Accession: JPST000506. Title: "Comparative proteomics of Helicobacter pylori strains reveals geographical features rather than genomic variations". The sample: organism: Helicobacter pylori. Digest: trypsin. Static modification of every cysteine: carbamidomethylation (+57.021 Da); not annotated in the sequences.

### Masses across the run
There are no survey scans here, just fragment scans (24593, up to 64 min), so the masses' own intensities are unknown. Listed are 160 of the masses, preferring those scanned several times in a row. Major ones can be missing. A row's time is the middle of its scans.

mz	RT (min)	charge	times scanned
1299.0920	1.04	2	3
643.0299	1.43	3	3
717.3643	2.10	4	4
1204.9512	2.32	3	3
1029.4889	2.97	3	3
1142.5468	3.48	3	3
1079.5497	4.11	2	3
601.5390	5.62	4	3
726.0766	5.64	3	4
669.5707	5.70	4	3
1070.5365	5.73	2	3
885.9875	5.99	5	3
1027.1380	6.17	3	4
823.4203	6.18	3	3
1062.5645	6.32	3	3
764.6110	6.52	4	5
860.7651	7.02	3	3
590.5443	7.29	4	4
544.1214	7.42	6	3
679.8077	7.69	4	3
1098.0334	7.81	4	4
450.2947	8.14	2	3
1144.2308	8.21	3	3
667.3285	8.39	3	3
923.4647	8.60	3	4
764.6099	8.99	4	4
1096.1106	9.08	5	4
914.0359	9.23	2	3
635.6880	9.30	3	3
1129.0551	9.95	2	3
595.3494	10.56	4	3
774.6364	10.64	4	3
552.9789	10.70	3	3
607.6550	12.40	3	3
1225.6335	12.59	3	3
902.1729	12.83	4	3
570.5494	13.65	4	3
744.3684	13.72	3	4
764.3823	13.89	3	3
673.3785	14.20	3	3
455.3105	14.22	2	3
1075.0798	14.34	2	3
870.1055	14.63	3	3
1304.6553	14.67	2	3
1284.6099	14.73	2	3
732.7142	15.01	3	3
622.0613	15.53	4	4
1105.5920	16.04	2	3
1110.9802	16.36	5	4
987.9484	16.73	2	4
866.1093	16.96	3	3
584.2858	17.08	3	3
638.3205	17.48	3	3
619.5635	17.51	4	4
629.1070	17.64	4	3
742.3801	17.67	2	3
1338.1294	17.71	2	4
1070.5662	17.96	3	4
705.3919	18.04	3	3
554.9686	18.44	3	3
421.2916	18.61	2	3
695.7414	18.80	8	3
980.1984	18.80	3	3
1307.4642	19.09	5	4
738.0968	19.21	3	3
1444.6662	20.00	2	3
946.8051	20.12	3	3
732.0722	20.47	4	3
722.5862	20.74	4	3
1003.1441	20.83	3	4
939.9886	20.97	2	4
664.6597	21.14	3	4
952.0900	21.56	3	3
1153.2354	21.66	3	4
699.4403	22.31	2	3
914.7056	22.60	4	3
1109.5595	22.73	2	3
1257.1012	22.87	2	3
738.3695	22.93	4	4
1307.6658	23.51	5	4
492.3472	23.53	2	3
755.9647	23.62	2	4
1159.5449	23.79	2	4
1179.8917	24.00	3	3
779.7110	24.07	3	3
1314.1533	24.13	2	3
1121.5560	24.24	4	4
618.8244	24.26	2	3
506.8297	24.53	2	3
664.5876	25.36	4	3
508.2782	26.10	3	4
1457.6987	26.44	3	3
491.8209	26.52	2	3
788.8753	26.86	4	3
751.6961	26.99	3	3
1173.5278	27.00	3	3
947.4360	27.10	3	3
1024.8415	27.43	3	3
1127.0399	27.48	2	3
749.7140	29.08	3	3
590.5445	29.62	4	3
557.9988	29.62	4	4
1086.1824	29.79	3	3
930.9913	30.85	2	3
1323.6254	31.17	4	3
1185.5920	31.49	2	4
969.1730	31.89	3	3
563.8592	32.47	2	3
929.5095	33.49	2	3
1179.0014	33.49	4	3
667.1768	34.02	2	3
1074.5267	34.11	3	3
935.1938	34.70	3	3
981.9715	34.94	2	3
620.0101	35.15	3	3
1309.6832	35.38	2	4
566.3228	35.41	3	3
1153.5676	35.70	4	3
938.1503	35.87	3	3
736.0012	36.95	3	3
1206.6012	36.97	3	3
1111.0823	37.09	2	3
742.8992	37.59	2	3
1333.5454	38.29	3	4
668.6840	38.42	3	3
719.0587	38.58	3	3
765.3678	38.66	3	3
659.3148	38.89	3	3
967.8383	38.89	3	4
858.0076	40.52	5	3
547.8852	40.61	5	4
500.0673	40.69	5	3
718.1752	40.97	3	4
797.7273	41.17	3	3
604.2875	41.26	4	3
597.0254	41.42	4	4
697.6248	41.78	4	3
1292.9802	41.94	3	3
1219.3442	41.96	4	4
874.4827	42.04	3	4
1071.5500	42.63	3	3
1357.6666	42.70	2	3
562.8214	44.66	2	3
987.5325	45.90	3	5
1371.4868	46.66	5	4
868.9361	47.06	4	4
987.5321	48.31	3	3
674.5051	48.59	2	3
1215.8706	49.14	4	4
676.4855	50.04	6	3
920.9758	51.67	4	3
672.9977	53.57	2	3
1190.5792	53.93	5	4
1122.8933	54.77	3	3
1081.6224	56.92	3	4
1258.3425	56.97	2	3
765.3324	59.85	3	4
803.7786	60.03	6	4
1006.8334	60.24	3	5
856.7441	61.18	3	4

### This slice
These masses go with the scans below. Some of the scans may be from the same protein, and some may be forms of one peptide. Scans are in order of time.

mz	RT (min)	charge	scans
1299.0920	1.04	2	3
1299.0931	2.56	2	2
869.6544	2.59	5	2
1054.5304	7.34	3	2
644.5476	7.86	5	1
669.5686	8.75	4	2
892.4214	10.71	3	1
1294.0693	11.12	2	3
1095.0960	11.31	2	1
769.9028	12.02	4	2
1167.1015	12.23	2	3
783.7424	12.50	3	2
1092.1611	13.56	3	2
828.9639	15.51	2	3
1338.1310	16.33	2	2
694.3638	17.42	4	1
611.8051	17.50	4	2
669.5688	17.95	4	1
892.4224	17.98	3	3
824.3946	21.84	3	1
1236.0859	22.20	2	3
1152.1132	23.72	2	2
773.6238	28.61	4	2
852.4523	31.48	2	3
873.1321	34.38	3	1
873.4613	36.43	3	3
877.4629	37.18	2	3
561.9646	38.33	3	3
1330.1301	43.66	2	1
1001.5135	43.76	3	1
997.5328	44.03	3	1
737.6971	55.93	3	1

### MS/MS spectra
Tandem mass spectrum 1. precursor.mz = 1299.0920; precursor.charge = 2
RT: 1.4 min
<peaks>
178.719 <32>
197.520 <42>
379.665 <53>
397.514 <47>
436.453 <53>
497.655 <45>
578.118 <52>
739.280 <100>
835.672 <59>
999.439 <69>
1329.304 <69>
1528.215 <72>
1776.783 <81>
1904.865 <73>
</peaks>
Peaks accounted for: 739.280 -> y6, 999.439 -> y8
Peptide matches:
  FVAFGGDGASYDIGLQFISGCMER | 60%
Protein: Thiamine pyrophosphate-dependent enzyme (RGC53_05215, A0A293TP53), if the peptide is right

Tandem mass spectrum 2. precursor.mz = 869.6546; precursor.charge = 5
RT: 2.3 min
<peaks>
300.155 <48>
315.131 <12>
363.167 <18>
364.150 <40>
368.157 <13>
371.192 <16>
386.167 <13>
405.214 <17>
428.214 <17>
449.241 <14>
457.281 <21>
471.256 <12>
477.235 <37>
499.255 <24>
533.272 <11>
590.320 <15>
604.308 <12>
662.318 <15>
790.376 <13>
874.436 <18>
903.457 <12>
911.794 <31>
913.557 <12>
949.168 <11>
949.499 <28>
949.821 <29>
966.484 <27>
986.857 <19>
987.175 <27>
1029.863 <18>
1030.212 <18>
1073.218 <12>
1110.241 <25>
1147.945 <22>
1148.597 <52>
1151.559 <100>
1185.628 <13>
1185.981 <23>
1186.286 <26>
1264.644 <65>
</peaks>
Peaks accounted for: 913.557 -> y8, 457.281 -> y8++, 949.168 -> y24+++, 986.857 -> y25+++, 1110.241 -> y28+++, 1147.945 -> y29+++, 1185.628 -> y30+++, 300.155 -> b3, 371.192 -> b4, 428.214 -> b5, 499.255 -> b6, 662.318 -> b7, 790.376 -> b8, 903.457 -> b9, 471.256 -> a6, 363.167 -> int(AYQ), 364.150 -> int(EFS), 405.214 -> int(YQI), 449.241 -> int(LTYA), 949.499 -> y24+++ iso1
Peptide matches:
  ADIAGAYQIINQQLLLNEFSHLTYANREEDLGLEGLRR | 90%
Protein: DUF2156 domain-containing protein (EGM89_03175, A0AB74KM29)

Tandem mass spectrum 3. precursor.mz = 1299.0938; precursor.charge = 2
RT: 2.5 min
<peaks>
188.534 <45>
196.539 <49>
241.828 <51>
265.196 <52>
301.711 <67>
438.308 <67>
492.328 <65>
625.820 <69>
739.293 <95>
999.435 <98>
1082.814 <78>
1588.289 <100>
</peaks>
Peaks accounted for: 739.293 -> y6, 999.435 -> y8
Peptide matches:
  FVAFGGDGASYDIGLQFISGCMER | 60%
Protein: Thiamine pyrophosphate-dependent enzyme (RGC53_05215, A0A293TP53), if the peptide is right

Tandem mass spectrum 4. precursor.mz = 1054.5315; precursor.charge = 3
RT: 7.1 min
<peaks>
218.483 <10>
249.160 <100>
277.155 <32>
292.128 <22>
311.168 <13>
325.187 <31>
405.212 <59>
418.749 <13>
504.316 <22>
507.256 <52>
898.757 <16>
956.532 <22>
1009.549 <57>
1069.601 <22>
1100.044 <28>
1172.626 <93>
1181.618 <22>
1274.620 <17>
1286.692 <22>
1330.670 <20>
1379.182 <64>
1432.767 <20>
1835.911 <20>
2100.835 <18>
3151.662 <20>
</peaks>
Peaks accounted for: 504.316 -> y4, 1009.549 -> y8, 1172.626 -> y9, 1432.767 -> y11, 1100.044 -> y18++, 1330.670 -> y22++, 1379.182 -> y23++, 277.155 -> b2, 405.212 -> b3, 249.160 -> a2, 292.128 -> int(YQ), 325.187 -> int(PLN)
Peptide matches:
  LYQPLNAYSYNSDSLFLYDFSRPFIK | 90%
Protein: tRNA1(Val) (Adenine(37)-N6)-methyltransferase (RGC63_00960, A0AAW9KTC4)

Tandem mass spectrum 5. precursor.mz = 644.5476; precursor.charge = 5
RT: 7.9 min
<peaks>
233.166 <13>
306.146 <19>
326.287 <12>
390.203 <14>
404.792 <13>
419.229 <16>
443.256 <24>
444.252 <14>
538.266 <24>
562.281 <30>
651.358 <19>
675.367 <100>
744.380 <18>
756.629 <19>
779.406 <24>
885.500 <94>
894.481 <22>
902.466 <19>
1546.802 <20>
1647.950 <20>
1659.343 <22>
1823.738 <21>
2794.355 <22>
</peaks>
Peaks accounted for: 562.281 -> y5, 675.367 -> y6, 885.500 -> y8, 443.256 -> y8++, 306.146 -> b3, 419.229 -> b4, 390.203 -> int(FLE)
Peptide matches:
  SAFLEPISVHFHIGSQLLDLEPIIEASQK | 60%
Protein: a variant or close relative of Diaminopimelate decarboxylase (lysA, B4XMC6), if the peptide is right

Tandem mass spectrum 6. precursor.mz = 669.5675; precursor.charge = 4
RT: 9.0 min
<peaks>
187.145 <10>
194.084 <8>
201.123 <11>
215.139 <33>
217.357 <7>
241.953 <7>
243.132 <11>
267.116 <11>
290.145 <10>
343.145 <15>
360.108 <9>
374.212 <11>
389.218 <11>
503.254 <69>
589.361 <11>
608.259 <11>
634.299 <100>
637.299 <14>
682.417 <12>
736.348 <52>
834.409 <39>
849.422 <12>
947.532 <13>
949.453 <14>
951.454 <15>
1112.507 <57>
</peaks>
Peaks accounted for: 290.145 -> y2, 389.218 -> y3, 503.254 -> y4, 634.299 -> y5, 834.409 -> y7, 949.453 -> y8, 1112.507 -> y9, 215.139 -> b2, 736.348 -> b6, 849.422 -> b7, 187.145 -> a2, 201.123 -> int(SL)
Peptide matches:
  ITNEMFIQM[Oxidation]TQPIYDSLMNVDR | 85%
Protein: Tumor necrosis factor alpha-inducing protein (BIZ48_02855, A0A024C515)

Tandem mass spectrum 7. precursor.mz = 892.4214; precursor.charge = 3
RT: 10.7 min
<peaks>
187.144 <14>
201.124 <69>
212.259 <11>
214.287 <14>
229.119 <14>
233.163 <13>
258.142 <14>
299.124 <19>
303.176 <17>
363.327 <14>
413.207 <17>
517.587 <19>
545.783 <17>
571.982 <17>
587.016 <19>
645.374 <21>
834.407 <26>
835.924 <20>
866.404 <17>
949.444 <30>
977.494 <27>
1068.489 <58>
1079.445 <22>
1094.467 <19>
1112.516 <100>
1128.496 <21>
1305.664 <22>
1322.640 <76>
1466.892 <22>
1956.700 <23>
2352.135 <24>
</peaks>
Peaks accounted for: 834.407 -> y7, 949.444 -> y8, 1112.516 -> y9, 1322.640 -> y11, 977.494 -> b8, 187.144 -> a2
Peptide matches:
  ITNEMFIQM[Oxidation]TQPIYDSLMNVDR | 40%
  ITNEM[Oxidation]FIQMTQPIYDSLMNVDR | 20%
Protein: Tumor necrosis factor alpha-inducing protein (BIZ48_02855, A0A024C515), if the peptide is right

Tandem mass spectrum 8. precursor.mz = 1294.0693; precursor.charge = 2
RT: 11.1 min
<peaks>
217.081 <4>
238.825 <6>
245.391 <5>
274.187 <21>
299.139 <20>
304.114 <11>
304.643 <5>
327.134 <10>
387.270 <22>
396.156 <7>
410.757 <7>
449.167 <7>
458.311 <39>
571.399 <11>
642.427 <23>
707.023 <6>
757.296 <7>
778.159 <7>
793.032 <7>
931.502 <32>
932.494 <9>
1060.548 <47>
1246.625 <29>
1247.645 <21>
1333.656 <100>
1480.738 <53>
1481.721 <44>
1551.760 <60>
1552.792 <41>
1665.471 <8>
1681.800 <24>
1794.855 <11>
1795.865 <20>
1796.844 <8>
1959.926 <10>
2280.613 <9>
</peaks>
Peaks accounted for: 274.187 -> y2, 387.270 -> y3, 458.311 -> y4, 571.399 -> y5, 642.427 -> y6, 931.502 -> y8, 1060.548 -> y9, 1246.625 -> y10, 1333.656 -> y11, 1480.738 -> y12, 1551.760 -> y13, 1794.855 -> y15, 327.134 -> b2, 396.156 -> b3-H2O, 299.139 -> a2, 217.081 -> int(SE), 304.114 -> int(SES), 1795.865 -> y15 iso1
Peptide matches:
  YYSESYNEAFSWECEALALVR | 90%
Protein: Phosphoenolpyruvate synthase (ppsA, Q9ZMV4)

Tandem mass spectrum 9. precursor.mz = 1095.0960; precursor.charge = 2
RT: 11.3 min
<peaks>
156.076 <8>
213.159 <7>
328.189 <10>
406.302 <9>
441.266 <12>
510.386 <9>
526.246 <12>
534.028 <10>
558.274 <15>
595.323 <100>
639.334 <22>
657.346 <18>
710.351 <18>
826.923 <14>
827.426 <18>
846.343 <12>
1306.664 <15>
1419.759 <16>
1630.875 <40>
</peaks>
Peaks accounted for: 156.076 -> y1, 595.323 -> y6, 710.351 -> y7, 1306.664 -> y13, 1419.759 -> y14, 213.159 -> b2, 328.189 -> b3, 441.266 -> b4, 657.346 -> b6, 639.334 -> b6-H2O
Peptide matches:
  IVDLSEIIANAQVIDPSALAH | 90%
Protein: Transcription elongation factor GreA (greA, A0A1A9GZR6)

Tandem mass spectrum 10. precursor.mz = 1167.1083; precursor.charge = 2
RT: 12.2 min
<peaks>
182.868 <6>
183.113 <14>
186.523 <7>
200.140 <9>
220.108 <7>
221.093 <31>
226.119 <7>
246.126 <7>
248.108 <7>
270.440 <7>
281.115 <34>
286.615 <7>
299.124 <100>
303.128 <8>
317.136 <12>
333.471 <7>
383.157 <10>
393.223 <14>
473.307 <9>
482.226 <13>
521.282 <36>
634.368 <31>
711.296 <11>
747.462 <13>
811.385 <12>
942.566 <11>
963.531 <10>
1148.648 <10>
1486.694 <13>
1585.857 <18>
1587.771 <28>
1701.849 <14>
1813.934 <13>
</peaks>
Peaks accounted for: 811.385 -> y7, 393.223 -> b4, 521.282 -> b5, 634.368 -> b6, 747.462 -> b7, 963.531 -> b9
Peptide matches:
  GVVHQLITDLAVFEFSNNAMK | 90%
Protein: Succinyl-CoA:3-ketoacid coenzyme A transferase subunit B (scoB, P56007)

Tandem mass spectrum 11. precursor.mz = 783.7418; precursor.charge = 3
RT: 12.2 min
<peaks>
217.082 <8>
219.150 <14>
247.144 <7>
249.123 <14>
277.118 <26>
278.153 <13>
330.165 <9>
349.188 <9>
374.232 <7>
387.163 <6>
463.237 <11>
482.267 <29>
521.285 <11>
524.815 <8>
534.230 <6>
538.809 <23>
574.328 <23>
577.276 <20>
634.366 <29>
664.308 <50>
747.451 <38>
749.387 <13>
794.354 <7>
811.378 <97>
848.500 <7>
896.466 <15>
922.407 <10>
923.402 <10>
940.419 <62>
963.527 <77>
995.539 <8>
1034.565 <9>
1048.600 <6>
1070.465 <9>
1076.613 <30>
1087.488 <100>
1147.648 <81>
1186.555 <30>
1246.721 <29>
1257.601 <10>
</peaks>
Against scan 10, this peptide measures about 16.00 Da heavier. The peaks in common include that scan's b5, b6, b7 and b9.
Peaks accounted for: 521.285 -> b5, 634.366 -> b6, 747.451 -> b7, 374.232 -> b7++, 848.500 -> b8, 963.527 -> b9, 482.267 -> b9++, 1076.613 -> b10, 538.809 -> b10++, 1147.648 -> b11, 574.328 -> b11++, 1246.721 -> b12, 217.082 -> int(TD), 219.150 -> int(VF-CO), 247.144 -> int(VF), 249.123 -> int(FE-CO), 277.118 -> int(FE), 330.165 -> int(ITD), 387.163 -> int(SNNA)
Peptide matches:
  GVVHQLITDLAVFEFSNNAM[Oxidation]K | 90%
Protein: Succinyl-CoA:3-ketoacid coenzyme A transferase subunit B (scoB, P56007)

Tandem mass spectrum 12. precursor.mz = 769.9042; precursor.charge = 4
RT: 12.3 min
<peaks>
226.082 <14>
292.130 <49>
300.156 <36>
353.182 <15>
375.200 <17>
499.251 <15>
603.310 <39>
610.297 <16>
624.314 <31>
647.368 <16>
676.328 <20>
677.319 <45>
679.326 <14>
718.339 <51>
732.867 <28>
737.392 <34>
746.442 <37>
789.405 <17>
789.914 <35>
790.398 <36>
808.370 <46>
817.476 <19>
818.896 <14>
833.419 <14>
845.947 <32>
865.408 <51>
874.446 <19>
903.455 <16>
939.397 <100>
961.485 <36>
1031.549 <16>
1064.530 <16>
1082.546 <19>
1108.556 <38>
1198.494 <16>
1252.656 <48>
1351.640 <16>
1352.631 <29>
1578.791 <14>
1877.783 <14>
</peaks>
Compared with scan 2, this peptide measures about 1267.65 Da lighter. The peaks in common include that scan's b3, b6 and b9.
Peaks accounted for: 624.314 -> y5, 737.392 -> y6, 874.446 -> y7, 961.485 -> y8, 1108.556 -> y9, 1351.640 -> y11, 676.328 -> y11++, 732.867 -> y12++, 789.405 -> y13++, 845.947 -> y14++, 300.156 -> b3, 499.251 -> b6, 903.455 -> b9, 610.297 -> y10-H2O++, 353.182 -> b4-H2O, 292.130 -> int(GAY)
Peptide matches:
  ADIAGAYQIINQQLLLNEFSHLTYANR | 90%
Protein: DUF2156 domain-containing protein (EGM89_03175, A0AB74KM29)

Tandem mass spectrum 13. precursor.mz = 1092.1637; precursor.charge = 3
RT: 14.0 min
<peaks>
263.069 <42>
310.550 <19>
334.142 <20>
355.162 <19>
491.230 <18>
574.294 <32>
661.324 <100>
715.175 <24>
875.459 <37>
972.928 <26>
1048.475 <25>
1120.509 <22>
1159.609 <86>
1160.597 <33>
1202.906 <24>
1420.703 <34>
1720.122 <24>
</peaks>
Peaks accounted for: 574.294 -> y5, 661.324 -> y6, 875.459 -> y8, 1159.609 -> y11, 1420.703 -> y13, 263.069 -> b2, 355.162 -> b4-CH4SO, 334.142 -> a3
Peptide matches:
  DM[Oxidation]VGDYFTFEQDYLNNFGNLTLSGQNQK | 60%
Protein: DUF262 domain-containing protein (F7218_07475, A0A7K1P1V9), if the peptide is right

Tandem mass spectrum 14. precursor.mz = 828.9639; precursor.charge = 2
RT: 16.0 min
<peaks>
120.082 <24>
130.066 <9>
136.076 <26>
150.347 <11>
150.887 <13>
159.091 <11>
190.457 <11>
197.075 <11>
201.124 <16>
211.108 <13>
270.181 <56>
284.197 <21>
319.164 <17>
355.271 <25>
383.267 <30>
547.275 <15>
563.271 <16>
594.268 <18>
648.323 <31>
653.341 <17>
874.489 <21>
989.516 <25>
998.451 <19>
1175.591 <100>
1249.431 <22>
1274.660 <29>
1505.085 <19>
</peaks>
Peaks accounted for: no assignments
Peptide matches: no peptide assigned

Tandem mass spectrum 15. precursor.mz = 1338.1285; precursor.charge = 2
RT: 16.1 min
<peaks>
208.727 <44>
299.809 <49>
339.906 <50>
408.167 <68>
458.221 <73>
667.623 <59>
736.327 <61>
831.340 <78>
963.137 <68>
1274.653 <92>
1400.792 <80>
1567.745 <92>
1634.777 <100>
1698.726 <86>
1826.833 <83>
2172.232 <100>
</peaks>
Peaks accounted for: 1567.745 -> y13, 1826.833 -> y15, 458.221 -> b4, 736.327 -> b6, 1634.777 -> y14-CH4SO
Peptide matches:
  ITNEMFIQMTQPIYDSLM[Oxidation]NVDR | 60%
Protein: Tumor necrosis factor alpha-inducing protein (BIZ48_02855, A0A024C515), if the peptide is right

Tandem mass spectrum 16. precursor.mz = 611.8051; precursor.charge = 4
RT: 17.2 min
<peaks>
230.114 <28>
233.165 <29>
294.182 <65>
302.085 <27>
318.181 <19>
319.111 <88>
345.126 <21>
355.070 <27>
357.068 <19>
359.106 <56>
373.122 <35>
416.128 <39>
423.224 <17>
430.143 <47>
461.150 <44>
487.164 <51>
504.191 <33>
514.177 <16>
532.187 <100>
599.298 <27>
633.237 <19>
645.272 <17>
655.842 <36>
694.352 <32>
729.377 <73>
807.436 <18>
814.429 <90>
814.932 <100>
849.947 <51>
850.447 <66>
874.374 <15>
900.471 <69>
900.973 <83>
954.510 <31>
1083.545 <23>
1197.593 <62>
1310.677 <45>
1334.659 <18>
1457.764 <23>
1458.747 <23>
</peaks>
Peaks accounted for: no assignments
Peptide matches: no peptide assigned

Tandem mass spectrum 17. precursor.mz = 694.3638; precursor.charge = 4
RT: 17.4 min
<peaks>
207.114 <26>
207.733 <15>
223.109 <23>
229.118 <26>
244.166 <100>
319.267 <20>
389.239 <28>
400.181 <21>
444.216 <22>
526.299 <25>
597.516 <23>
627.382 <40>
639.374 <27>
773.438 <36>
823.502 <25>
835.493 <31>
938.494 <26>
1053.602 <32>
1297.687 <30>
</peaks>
Peaks accounted for: 389.239 -> y3, 526.299 -> y4, 639.374 -> y5, 823.502 -> y7, 1053.602 -> y9, 400.181 -> b4
Peptide matches:
  VNGEIVSFSFGEVLNEETALIHIEK | 90%
Protein: DUF2156 domain-containing protein (EGM89_03175, A0AB74KM29)

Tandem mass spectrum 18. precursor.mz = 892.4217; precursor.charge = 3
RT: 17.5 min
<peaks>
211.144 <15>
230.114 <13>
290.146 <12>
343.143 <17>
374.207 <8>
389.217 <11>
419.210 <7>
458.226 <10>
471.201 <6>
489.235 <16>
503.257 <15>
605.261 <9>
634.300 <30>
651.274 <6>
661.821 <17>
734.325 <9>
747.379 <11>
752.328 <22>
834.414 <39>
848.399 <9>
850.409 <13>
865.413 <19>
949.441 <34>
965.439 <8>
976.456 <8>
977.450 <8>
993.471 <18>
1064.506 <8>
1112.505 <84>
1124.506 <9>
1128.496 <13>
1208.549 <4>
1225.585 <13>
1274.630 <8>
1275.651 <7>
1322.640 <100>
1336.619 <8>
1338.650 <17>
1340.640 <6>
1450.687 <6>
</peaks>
Same neutral mass as scan 6, at another charge, but 8 min later. A modification may sit on another residue here, which would move the fragments between the two sites. Recurring here: that scan's y2, y3, y4, y5, y7, y8 and y9.
Peaks accounted for: 290.146 -> y2, 389.217 -> y3, 503.257 -> y4, 634.300 -> y5, 747.379 -> y6, 834.414 -> y7, 949.441 -> y8, 1112.505 -> y9, 1225.585 -> y10, 1322.640 -> y11, 661.821 -> y11++, 458.226 -> b4, 605.261 -> b5, 752.328 -> b6, 865.413 -> b7, 993.471 -> b8, 1124.506 -> b9, 734.325 -> b6-H2O, 976.456 -> b8-NH3, 211.144 -> int(PI), 230.114 -> int(TQ), 374.207 -> int(PIY), 489.235 -> int(PIYD)
Peptide matches:
  ITNEM[Oxidation]FIQMTQPIYDSLMNVDR | 99%
Protein: Tumor necrosis factor alpha-inducing protein (BIZ48_02855, A0A024C515)

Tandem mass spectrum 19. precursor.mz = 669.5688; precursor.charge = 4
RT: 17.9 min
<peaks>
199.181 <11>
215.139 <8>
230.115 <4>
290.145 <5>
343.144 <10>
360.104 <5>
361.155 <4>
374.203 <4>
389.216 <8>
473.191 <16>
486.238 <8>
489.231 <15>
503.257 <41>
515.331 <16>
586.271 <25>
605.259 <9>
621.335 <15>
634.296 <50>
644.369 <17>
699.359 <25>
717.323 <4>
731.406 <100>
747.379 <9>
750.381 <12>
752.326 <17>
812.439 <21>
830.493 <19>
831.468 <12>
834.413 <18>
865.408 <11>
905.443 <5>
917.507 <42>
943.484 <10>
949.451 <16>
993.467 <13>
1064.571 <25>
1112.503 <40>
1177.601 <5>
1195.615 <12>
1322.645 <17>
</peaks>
Same neutral mass as scan 18, in a different charge state and at about the same time. Shared peaks include scan 18's y2, y3, y4, y5, y6, y7, y9 and y11.
Peaks accounted for: 290.145 -> y2, 389.216 -> y3, 503.257 -> y4, 634.296 -> y5, 747.379 -> y6, 834.413 -> y7, 1112.503 -> y9, 1322.645 -> y11, 215.139 -> b2, 605.259 -> b5, 752.326 -> b6, 865.408 -> b7, 993.467 -> b8, 343.144 -> int(QMT-H2O), 361.155 -> int(QMT), 489.231 -> int(PIYD)
Peptide matches:
  ITNEM[Oxidation]FIQMTQPIYDSLMNVDR | 99%
Protein: Tumor necrosis factor alpha-inducing protein (BIZ48_02855, A0A024C515)

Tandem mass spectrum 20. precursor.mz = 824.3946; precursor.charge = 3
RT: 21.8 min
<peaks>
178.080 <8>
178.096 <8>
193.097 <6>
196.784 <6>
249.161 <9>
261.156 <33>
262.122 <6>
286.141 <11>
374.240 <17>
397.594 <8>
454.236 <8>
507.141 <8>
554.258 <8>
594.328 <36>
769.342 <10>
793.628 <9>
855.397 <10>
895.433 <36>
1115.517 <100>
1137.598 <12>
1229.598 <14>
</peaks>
Peaks accounted for: 261.156 -> y3, 374.240 -> y4, 594.328 -> y6, 895.433 -> y8, 1115.517 -> y10, 262.122 -> b2
Peptide matches:
  FNQGGSVIYNYIGYWDGYLGGK | 90%
Protein: Outer membrane beta-barrel protein HofB (BB468_01165, A0AB36S2G5)

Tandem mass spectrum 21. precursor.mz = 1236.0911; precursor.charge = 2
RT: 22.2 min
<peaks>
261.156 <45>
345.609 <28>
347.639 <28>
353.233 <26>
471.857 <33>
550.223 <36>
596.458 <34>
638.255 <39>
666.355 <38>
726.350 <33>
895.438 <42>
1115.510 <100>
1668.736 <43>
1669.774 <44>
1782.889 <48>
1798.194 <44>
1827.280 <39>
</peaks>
Same neutral mass as scan 20, in a different charge state and at about the same time. The peaks in common include that scan's y3, y8 and y10.
Peaks accounted for: 261.156 -> y3, 895.438 -> y8, 1115.510 -> y10, 1668.736 -> y14
Peptide matches:
  FNQGGSVIYNYIGYWDGYLGGK | 60%
Protein: Outer membrane beta-barrel protein HofB (BB468_01165, A0AB36S2G5), if the peptide is right

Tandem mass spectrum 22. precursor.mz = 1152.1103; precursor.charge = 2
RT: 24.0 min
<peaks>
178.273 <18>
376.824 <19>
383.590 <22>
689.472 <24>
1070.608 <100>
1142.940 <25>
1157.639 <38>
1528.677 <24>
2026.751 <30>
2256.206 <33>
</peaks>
Peaks accounted for: 1070.608 -> y10, 1157.639 -> y11
Peptide matches:
  FLIEGFYYLSPQIFNAPGVK | 60%
Protein: Outer membrane protein (NCTC13338_00354, A0A377IRA1), if the peptide is right

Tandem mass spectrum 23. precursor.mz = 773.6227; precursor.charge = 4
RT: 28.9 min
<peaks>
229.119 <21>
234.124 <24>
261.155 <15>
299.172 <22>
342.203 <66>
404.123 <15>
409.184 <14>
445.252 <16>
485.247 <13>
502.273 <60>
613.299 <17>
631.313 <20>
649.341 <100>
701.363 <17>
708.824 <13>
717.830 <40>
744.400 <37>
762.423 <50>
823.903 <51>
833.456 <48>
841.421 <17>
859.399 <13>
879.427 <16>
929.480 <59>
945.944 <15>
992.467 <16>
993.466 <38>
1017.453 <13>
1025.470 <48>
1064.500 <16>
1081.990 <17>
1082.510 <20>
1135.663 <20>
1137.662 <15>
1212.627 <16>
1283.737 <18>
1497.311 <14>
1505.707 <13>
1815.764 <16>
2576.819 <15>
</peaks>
Peaks accounted for: 261.155 -> y2, 485.247 -> y4, 613.299 -> y5, 992.467 -> y8, 717.830 -> y12++, 823.903 -> y14++, 1025.470 -> y17++, 1081.990 -> y18++, 993.466 -> y26+++, 229.119 -> b2, 342.203 -> b3, 631.313 -> b6, 744.400 -> b7, 929.480 -> b9, 234.124 -> y4-H2O++, 708.824 -> y12-H2O++, 879.427 -> y15-NH3++, 841.421 -> b8-NH3, 299.172 -> int(ALN), 404.123 -> int(CDQ)
Peptide matches:
  LDLMSALNALCDQVLENQAHNQQSHNK | 99%
Protein: Uncharacterized protein (C2842_06920, A0AAC8N1F4)

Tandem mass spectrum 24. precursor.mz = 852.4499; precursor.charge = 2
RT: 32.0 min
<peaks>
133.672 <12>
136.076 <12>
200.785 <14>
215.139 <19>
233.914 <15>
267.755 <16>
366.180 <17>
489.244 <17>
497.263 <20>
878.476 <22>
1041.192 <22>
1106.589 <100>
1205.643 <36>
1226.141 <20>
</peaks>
Peaks accounted for: 489.244 -> y4, 878.476 -> y7, 1106.589 -> y9, 215.139 -> a2, 136.076 -> imm(Y)
Peptide matches:
  ELANAVIDYLLENAR | 90%
Protein: DUF262 domain-containing protein (F7218_07475, A0A7K1P1V9)

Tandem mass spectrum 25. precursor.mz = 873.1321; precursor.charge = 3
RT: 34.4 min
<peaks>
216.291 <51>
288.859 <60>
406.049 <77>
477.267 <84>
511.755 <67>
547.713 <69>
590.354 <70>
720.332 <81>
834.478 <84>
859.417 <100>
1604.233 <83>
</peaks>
Peaks accounted for: 477.267 -> y5, 590.354 -> y6, 834.478 -> y8
Peptide matches:
  TGNLVSVISVDDENLNLMILTASAK | 60%
Protein: a variant or close relative of DNA gyrase subunit A (gyrA, A0A6S6PEB1), if the peptide is right

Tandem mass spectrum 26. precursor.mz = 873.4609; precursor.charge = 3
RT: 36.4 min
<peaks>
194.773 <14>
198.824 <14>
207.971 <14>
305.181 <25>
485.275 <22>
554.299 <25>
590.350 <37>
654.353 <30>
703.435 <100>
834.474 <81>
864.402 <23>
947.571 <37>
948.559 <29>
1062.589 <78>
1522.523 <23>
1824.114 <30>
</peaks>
Peaks accounted for: 305.181 -> y3, 590.350 -> y6, 703.435 -> y7, 834.474 -> y8, 947.571 -> y9, 1062.589 -> y10, 485.275 -> b5, 554.299 -> b6-H2O, 654.353 -> b7-NH3
Peptide matches:
  TGNLVSVISVDDENLDLMILTASAK | 90%
Protein: DNA gyrase subunit A (gyrA, A0A6S6PEB1)

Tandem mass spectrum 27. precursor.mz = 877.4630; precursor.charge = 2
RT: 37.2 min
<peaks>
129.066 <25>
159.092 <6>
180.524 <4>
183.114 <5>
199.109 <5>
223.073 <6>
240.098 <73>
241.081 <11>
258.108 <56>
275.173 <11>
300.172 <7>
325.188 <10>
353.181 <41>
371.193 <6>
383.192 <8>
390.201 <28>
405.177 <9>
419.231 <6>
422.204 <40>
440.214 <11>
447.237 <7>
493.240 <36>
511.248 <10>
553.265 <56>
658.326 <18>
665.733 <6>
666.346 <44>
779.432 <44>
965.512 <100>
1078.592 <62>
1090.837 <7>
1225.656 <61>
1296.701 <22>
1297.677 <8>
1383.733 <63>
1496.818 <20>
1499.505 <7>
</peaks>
Peaks accounted for: 275.173 -> y3, 390.201 -> y4, 553.265 -> y5, 666.346 -> y6, 779.432 -> y7, 965.512 -> y8, 1078.592 -> y9, 1225.656 -> y10, 1296.701 -> y11, 1383.733 -> y12, 1496.818 -> y13, 258.108 -> b2, 371.193 -> b3, 240.098 -> b2-H2O, 241.081 -> b2-NH3, 353.181 -> b3-H2O, 440.214 -> b4-H2O, 511.248 -> b5-H2O, 658.326 -> b6-H2O, 129.066 -> int(GA), 300.172 -> int(IW), 419.231 -> int(LSAF), 447.237 -> int(FIW), 159.092 -> imm(W)
Peptide matches:
  EQLSAFIWLLYDGAK | 99%
Protein: Chaperone protein HtpG (htpG, P56116)

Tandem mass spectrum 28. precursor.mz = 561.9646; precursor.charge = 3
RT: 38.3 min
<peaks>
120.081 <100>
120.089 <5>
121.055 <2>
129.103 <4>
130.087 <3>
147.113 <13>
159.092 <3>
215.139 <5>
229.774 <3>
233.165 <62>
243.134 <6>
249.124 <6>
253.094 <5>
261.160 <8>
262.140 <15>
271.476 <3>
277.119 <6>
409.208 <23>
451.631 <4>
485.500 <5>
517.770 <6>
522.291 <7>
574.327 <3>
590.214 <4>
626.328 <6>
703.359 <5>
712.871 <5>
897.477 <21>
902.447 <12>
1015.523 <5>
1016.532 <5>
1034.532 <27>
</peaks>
Peaks accounted for: 147.113 -> y1, 262.140 -> y2, 409.208 -> y3, 522.291 -> y4, 897.477 -> y7, 1034.532 -> y8, 517.770 -> y8++, 261.160 -> b2, 902.447 -> b7, 129.103 -> y1-H2O, 130.087 -> y1-NH3, 703.359 -> y11-H2O++, 233.165 -> a2, 215.139 -> int(LE-CO), 243.134 -> int(LE), 249.124 -> int(EF-CO), 253.094 -> int(HD), 277.119 -> int(EF), 120.081 -> imm(F)
Peptide matches:
  FLEFIHDFLIFDK | 99%
Protein: Type I restriction enzyme endonuclease subunit (AM496_02180, A0ABD4B6H5)

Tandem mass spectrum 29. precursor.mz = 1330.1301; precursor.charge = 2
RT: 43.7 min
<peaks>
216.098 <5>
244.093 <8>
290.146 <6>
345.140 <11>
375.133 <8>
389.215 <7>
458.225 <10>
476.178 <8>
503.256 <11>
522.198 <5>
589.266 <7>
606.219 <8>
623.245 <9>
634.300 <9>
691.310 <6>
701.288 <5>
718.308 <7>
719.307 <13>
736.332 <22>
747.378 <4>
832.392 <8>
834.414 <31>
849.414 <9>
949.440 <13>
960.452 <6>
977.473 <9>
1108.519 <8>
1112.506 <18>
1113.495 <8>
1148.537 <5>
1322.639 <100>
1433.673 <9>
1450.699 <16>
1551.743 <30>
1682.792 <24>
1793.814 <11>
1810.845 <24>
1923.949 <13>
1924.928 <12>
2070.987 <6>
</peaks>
Compared with scan 6, this peptide measures about 16.00 Da lighter. Recurring here: that scan's b7, y2, y3, y4, y5, y7, y8 and y9.
Peaks accounted for: 290.146 -> y2, 389.215 -> y3, 503.256 -> y4, 634.300 -> y5, 747.378 -> y6, 834.414 -> y7, 949.440 -> y8, 1112.506 -> y9, 1322.639 -> y11, 1450.699 -> y12, 1551.743 -> y13, 1682.792 -> y14, 1810.845 -> y15, 1923.949 -> y16, 2070.987 -> y17, 458.225 -> b4, 589.266 -> b5, 736.332 -> b6, 849.414 -> b7, 977.473 -> b8, 1108.519 -> b9, 1433.673 -> y12-NH3, 1793.814 -> y15-NH3, 719.307 -> b6-NH3, 832.392 -> b7-NH3, 960.452 -> b8-NH3, 216.098 -> int(TN), 244.093 -> int(NE), 345.140 -> int(TNE), 375.133 -> int(NEM), 476.178 -> int(TNEM), 522.198 -> int(NEMF)
Peptide matches:
  ITNEMFIQMTQPIYDSLMNVDR | 99%
Protein: Tumor necrosis factor alpha-inducing protein (BIZ48_02855, A0A024C515)

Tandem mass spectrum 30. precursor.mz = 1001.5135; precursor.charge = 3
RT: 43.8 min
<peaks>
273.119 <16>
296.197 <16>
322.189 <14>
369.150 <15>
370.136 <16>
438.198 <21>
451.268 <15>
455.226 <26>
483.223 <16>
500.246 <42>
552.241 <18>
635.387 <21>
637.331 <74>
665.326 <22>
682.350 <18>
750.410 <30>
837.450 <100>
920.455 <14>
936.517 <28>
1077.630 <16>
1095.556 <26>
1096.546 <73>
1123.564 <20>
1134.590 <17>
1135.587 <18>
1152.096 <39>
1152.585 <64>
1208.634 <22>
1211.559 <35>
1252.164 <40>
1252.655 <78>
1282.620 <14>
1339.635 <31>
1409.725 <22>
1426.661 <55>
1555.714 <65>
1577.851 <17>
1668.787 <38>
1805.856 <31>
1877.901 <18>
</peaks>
Peaks accounted for: 451.268 -> y3, 637.331 -> y5, 750.410 -> y6, 837.450 -> y7, 936.517 -> y8, 1096.546 -> y9, 1211.559 -> y10, 1282.620 -> y11, 1339.635 -> y12, 1426.661 -> y13, 1555.714 -> y14, 1668.787 -> y15, 1805.856 -> y16, 1095.556 -> y20++, 1152.096 -> y21++, 1208.634 -> y22++, 1252.164 -> y23++, 273.119 -> b3, 500.246 -> b5, 369.150 -> b4-H2O, 370.136 -> b4-NH3, 483.223 -> b5-NH3, 682.350 -> b7-H2O, 322.189 -> int(LAH)
Peptide matches:
  ANSNLSILSLLAHLESGADCVSIGEIYR | 99%
Protein: a variant or close relative of Diaminopimelate decarboxylase (lysA, B4XMC6)

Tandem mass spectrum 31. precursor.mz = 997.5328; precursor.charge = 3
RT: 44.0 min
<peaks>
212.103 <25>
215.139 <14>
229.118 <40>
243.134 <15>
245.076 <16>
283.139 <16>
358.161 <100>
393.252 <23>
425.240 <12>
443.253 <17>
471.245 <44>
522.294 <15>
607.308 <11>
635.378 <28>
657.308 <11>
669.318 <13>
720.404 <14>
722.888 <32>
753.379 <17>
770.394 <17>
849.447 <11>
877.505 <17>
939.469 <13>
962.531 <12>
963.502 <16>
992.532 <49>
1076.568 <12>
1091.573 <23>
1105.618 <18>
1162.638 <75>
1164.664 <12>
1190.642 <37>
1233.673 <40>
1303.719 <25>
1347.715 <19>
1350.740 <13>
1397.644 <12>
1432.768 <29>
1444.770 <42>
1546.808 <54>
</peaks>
Peaks accounted for: 393.252 -> y3, 522.294 -> y4, 635.378 -> y5, 877.505 -> y7, 992.532 -> y8, 1105.618 -> y9, 1162.638 -> y10, 1233.673 -> y11, 1347.715 -> y12, 1444.770 -> y13, 722.888 -> y13++, 229.118 -> b2, 358.161 -> b3, 471.245 -> b4, 770.394 -> b7, 1091.573 -> b10, 1190.642 -> b11, 1303.719 -> b12, 1432.768 -> b13, 1546.808 -> b14, 443.253 -> a4, 212.103 -> int(NP), 215.139 -> int(EI-CO), 243.134 -> int(EI), 245.076 -> int(DE), 283.139 -> int(PNA)
Peptide matches:
  IDEIIDALAHVLENPNAGLDEILEFVK | 99%
Protein: DNA gyrase subunit A (gyrA, A0A6S6PEB1)

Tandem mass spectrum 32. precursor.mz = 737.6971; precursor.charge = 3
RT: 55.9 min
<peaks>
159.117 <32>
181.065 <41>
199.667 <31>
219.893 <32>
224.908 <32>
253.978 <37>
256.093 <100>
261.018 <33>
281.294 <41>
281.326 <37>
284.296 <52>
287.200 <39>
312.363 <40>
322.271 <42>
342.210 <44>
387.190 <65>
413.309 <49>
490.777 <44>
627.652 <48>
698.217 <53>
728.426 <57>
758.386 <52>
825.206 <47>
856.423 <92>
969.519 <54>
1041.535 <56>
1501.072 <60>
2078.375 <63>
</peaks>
Peaks accounted for: 856.423 -> y8, 387.190 -> b4, 256.093 -> b3-H2O
Peptide matches:
  DSALIGQFGVGFYSAFM[Oxidation]VASK | 60%
Protein: Chaperone protein HtpG (htpG, P56116), if the peptide is right

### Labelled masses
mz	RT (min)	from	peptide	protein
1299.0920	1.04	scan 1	FVAFGGDGASYDIGLQFISGCMER (uncertain)	Thiamine pyrophosphate-dependent enzyme (A0A293TP53), if the peptide is right
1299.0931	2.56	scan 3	FVAFGGDGASYDIGLQFISGCMER (uncertain)	Thiamine pyrophosphate-dependent enzyme (A0A293TP53), if the peptide is right
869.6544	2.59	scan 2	ADIAGAYQIINQQLLLNEFSHLTYANREEDLGLEGLRR	DUF2156 domain-containing protein (A0AB74KM29)
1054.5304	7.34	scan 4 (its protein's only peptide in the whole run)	LYQPLNAYSYNSDSLFLYDFSRPFIK	tRNA1(Val) (Adenine(37)-N6)-methyltransferase (A0AAW9KTC4) (rests on one peptide)
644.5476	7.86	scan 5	SAFLEPISVHFHIGSQLLDLEPIIEASQK (uncertain)	a variant or close relative of lysA, if the peptide is right
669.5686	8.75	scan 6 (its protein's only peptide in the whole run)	ITNEMFIQM[Oxidation]TQPIYDSLMNVDR	Tumor necrosis factor alpha-inducing protein (A0A024C515) (rests on one peptide)
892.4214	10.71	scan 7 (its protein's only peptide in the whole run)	ITNEMFIQM[Oxidation]TQPIYDSLMNVDR (only a guess)	Tumor necrosis factor alpha-inducing protein (A0A024C515), if the peptide is right (rests on one peptide)
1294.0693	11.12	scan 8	YYSESYNEAFSWECEALALVR	ppsA
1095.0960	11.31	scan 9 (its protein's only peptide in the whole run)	IVDLSEIIANAQVIDPSALAH	greA (rests on one peptide)
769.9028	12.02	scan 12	ADIAGAYQIINQQLLLNEFSHLTYANR	DUF2156 domain-containing protein (A0AB74KM29)
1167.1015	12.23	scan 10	GVVHQLITDLAVFEFSNNAMK	scoB
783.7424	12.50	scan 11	GVVHQLITDLAVFEFSNNAM[Oxidation]K	scoB
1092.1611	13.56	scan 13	DM[Oxidation]VGDYFTFEQDYLNNFGNLTLSGQNQK (uncertain)	DUF262 domain-containing protein (A0A7K1P1V9), if the peptide is right
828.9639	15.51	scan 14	unlabelled	-
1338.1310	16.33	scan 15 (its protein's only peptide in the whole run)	ITNEMFIQMTQPIYDSLM[Oxidation]NVDR (uncertain)	Tumor necrosis factor alpha-inducing protein (A0A024C515), if the peptide is right (rests on one peptide)
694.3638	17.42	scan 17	VNGEIVSFSFGEVLNEETALIHIEK	DUF2156 domain-containing protein (A0AB74KM29)
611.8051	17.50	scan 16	unlabelled	-
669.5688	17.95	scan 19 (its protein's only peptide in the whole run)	ITNEM[Oxidation]FIQMTQPIYDSLMNVDR	Tumor necrosis factor alpha-inducing protein (A0A024C515) (rests on one peptide)
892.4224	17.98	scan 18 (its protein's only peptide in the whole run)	ITNEM[Oxidation]FIQMTQPIYDSLMNVDR	Tumor necrosis factor alpha-inducing protein (A0A024C515) (rests on one peptide)
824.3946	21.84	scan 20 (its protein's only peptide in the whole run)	FNQGGSVIYNYIGYWDGYLGGK	Outer membrane beta-barrel protein HofB (A0AB36S2G5) (rests on one peptide)
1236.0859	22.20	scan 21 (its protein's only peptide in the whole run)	FNQGGSVIYNYIGYWDGYLGGK (uncertain)	Outer membrane beta-barrel protein HofB (A0AB36S2G5), if the peptide is right (rests on one peptide)
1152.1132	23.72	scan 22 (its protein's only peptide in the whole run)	FLIEGFYYLSPQIFNAPGVK (uncertain)	Outer membrane protein (A0A377IRA1), if the peptide is right (rests on one peptide)
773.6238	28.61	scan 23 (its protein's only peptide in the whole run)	LDLMSALNALCDQVLENQAHNQQSHNK	Uncharacterized protein (A0AAC8N1F4) (rests on one peptide)
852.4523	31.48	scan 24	ELANAVIDYLLENAR	DUF262 domain-containing protein (A0A7K1P1V9)
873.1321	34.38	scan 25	TGNLVSVISVDDENLNLMILTASAK (uncertain)	a variant or close relative of gyrA, if the peptide is right
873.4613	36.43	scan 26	TGNLVSVISVDDENLDLMILTASAK	gyrA
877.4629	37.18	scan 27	EQLSAFIWLLYDGAK	htpG
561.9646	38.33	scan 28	FLEFIHDFLIFDK	Type I restriction enzyme endonuclease subunit (A0ABD4B6H5)
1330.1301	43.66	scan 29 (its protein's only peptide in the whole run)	ITNEMFIQMTQPIYDSLMNVDR	Tumor necrosis factor alpha-inducing protein (A0A024C515) (rests on one peptide)
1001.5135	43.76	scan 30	ANSNLSILSLLAHLESGADCVSIGEIYR	a variant or close relative of lysA
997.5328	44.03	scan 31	IDEIIDALAHVLENPNAGLDEILEFVK	gyrA
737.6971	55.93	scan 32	DSALIGQFGVGFYSAFM[Oxidation]VASK (uncertain)	htpG, if the peptide is right

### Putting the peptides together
- Scans 2, 12 and 17: 3 peptides of DUF2156 domain-containing protein (EGM89_03175, A0AB74KM29). These scans cover residues 206-230 and 233-270 of its 290 residues.
- Scans 26 and 31: 2 peptides of DNA gyrase subunit A (gyrA, A0A6S6PEB1). These scans cover residues 191-217 and 750-774 of its 826 residues. Scan 25 may belong here too.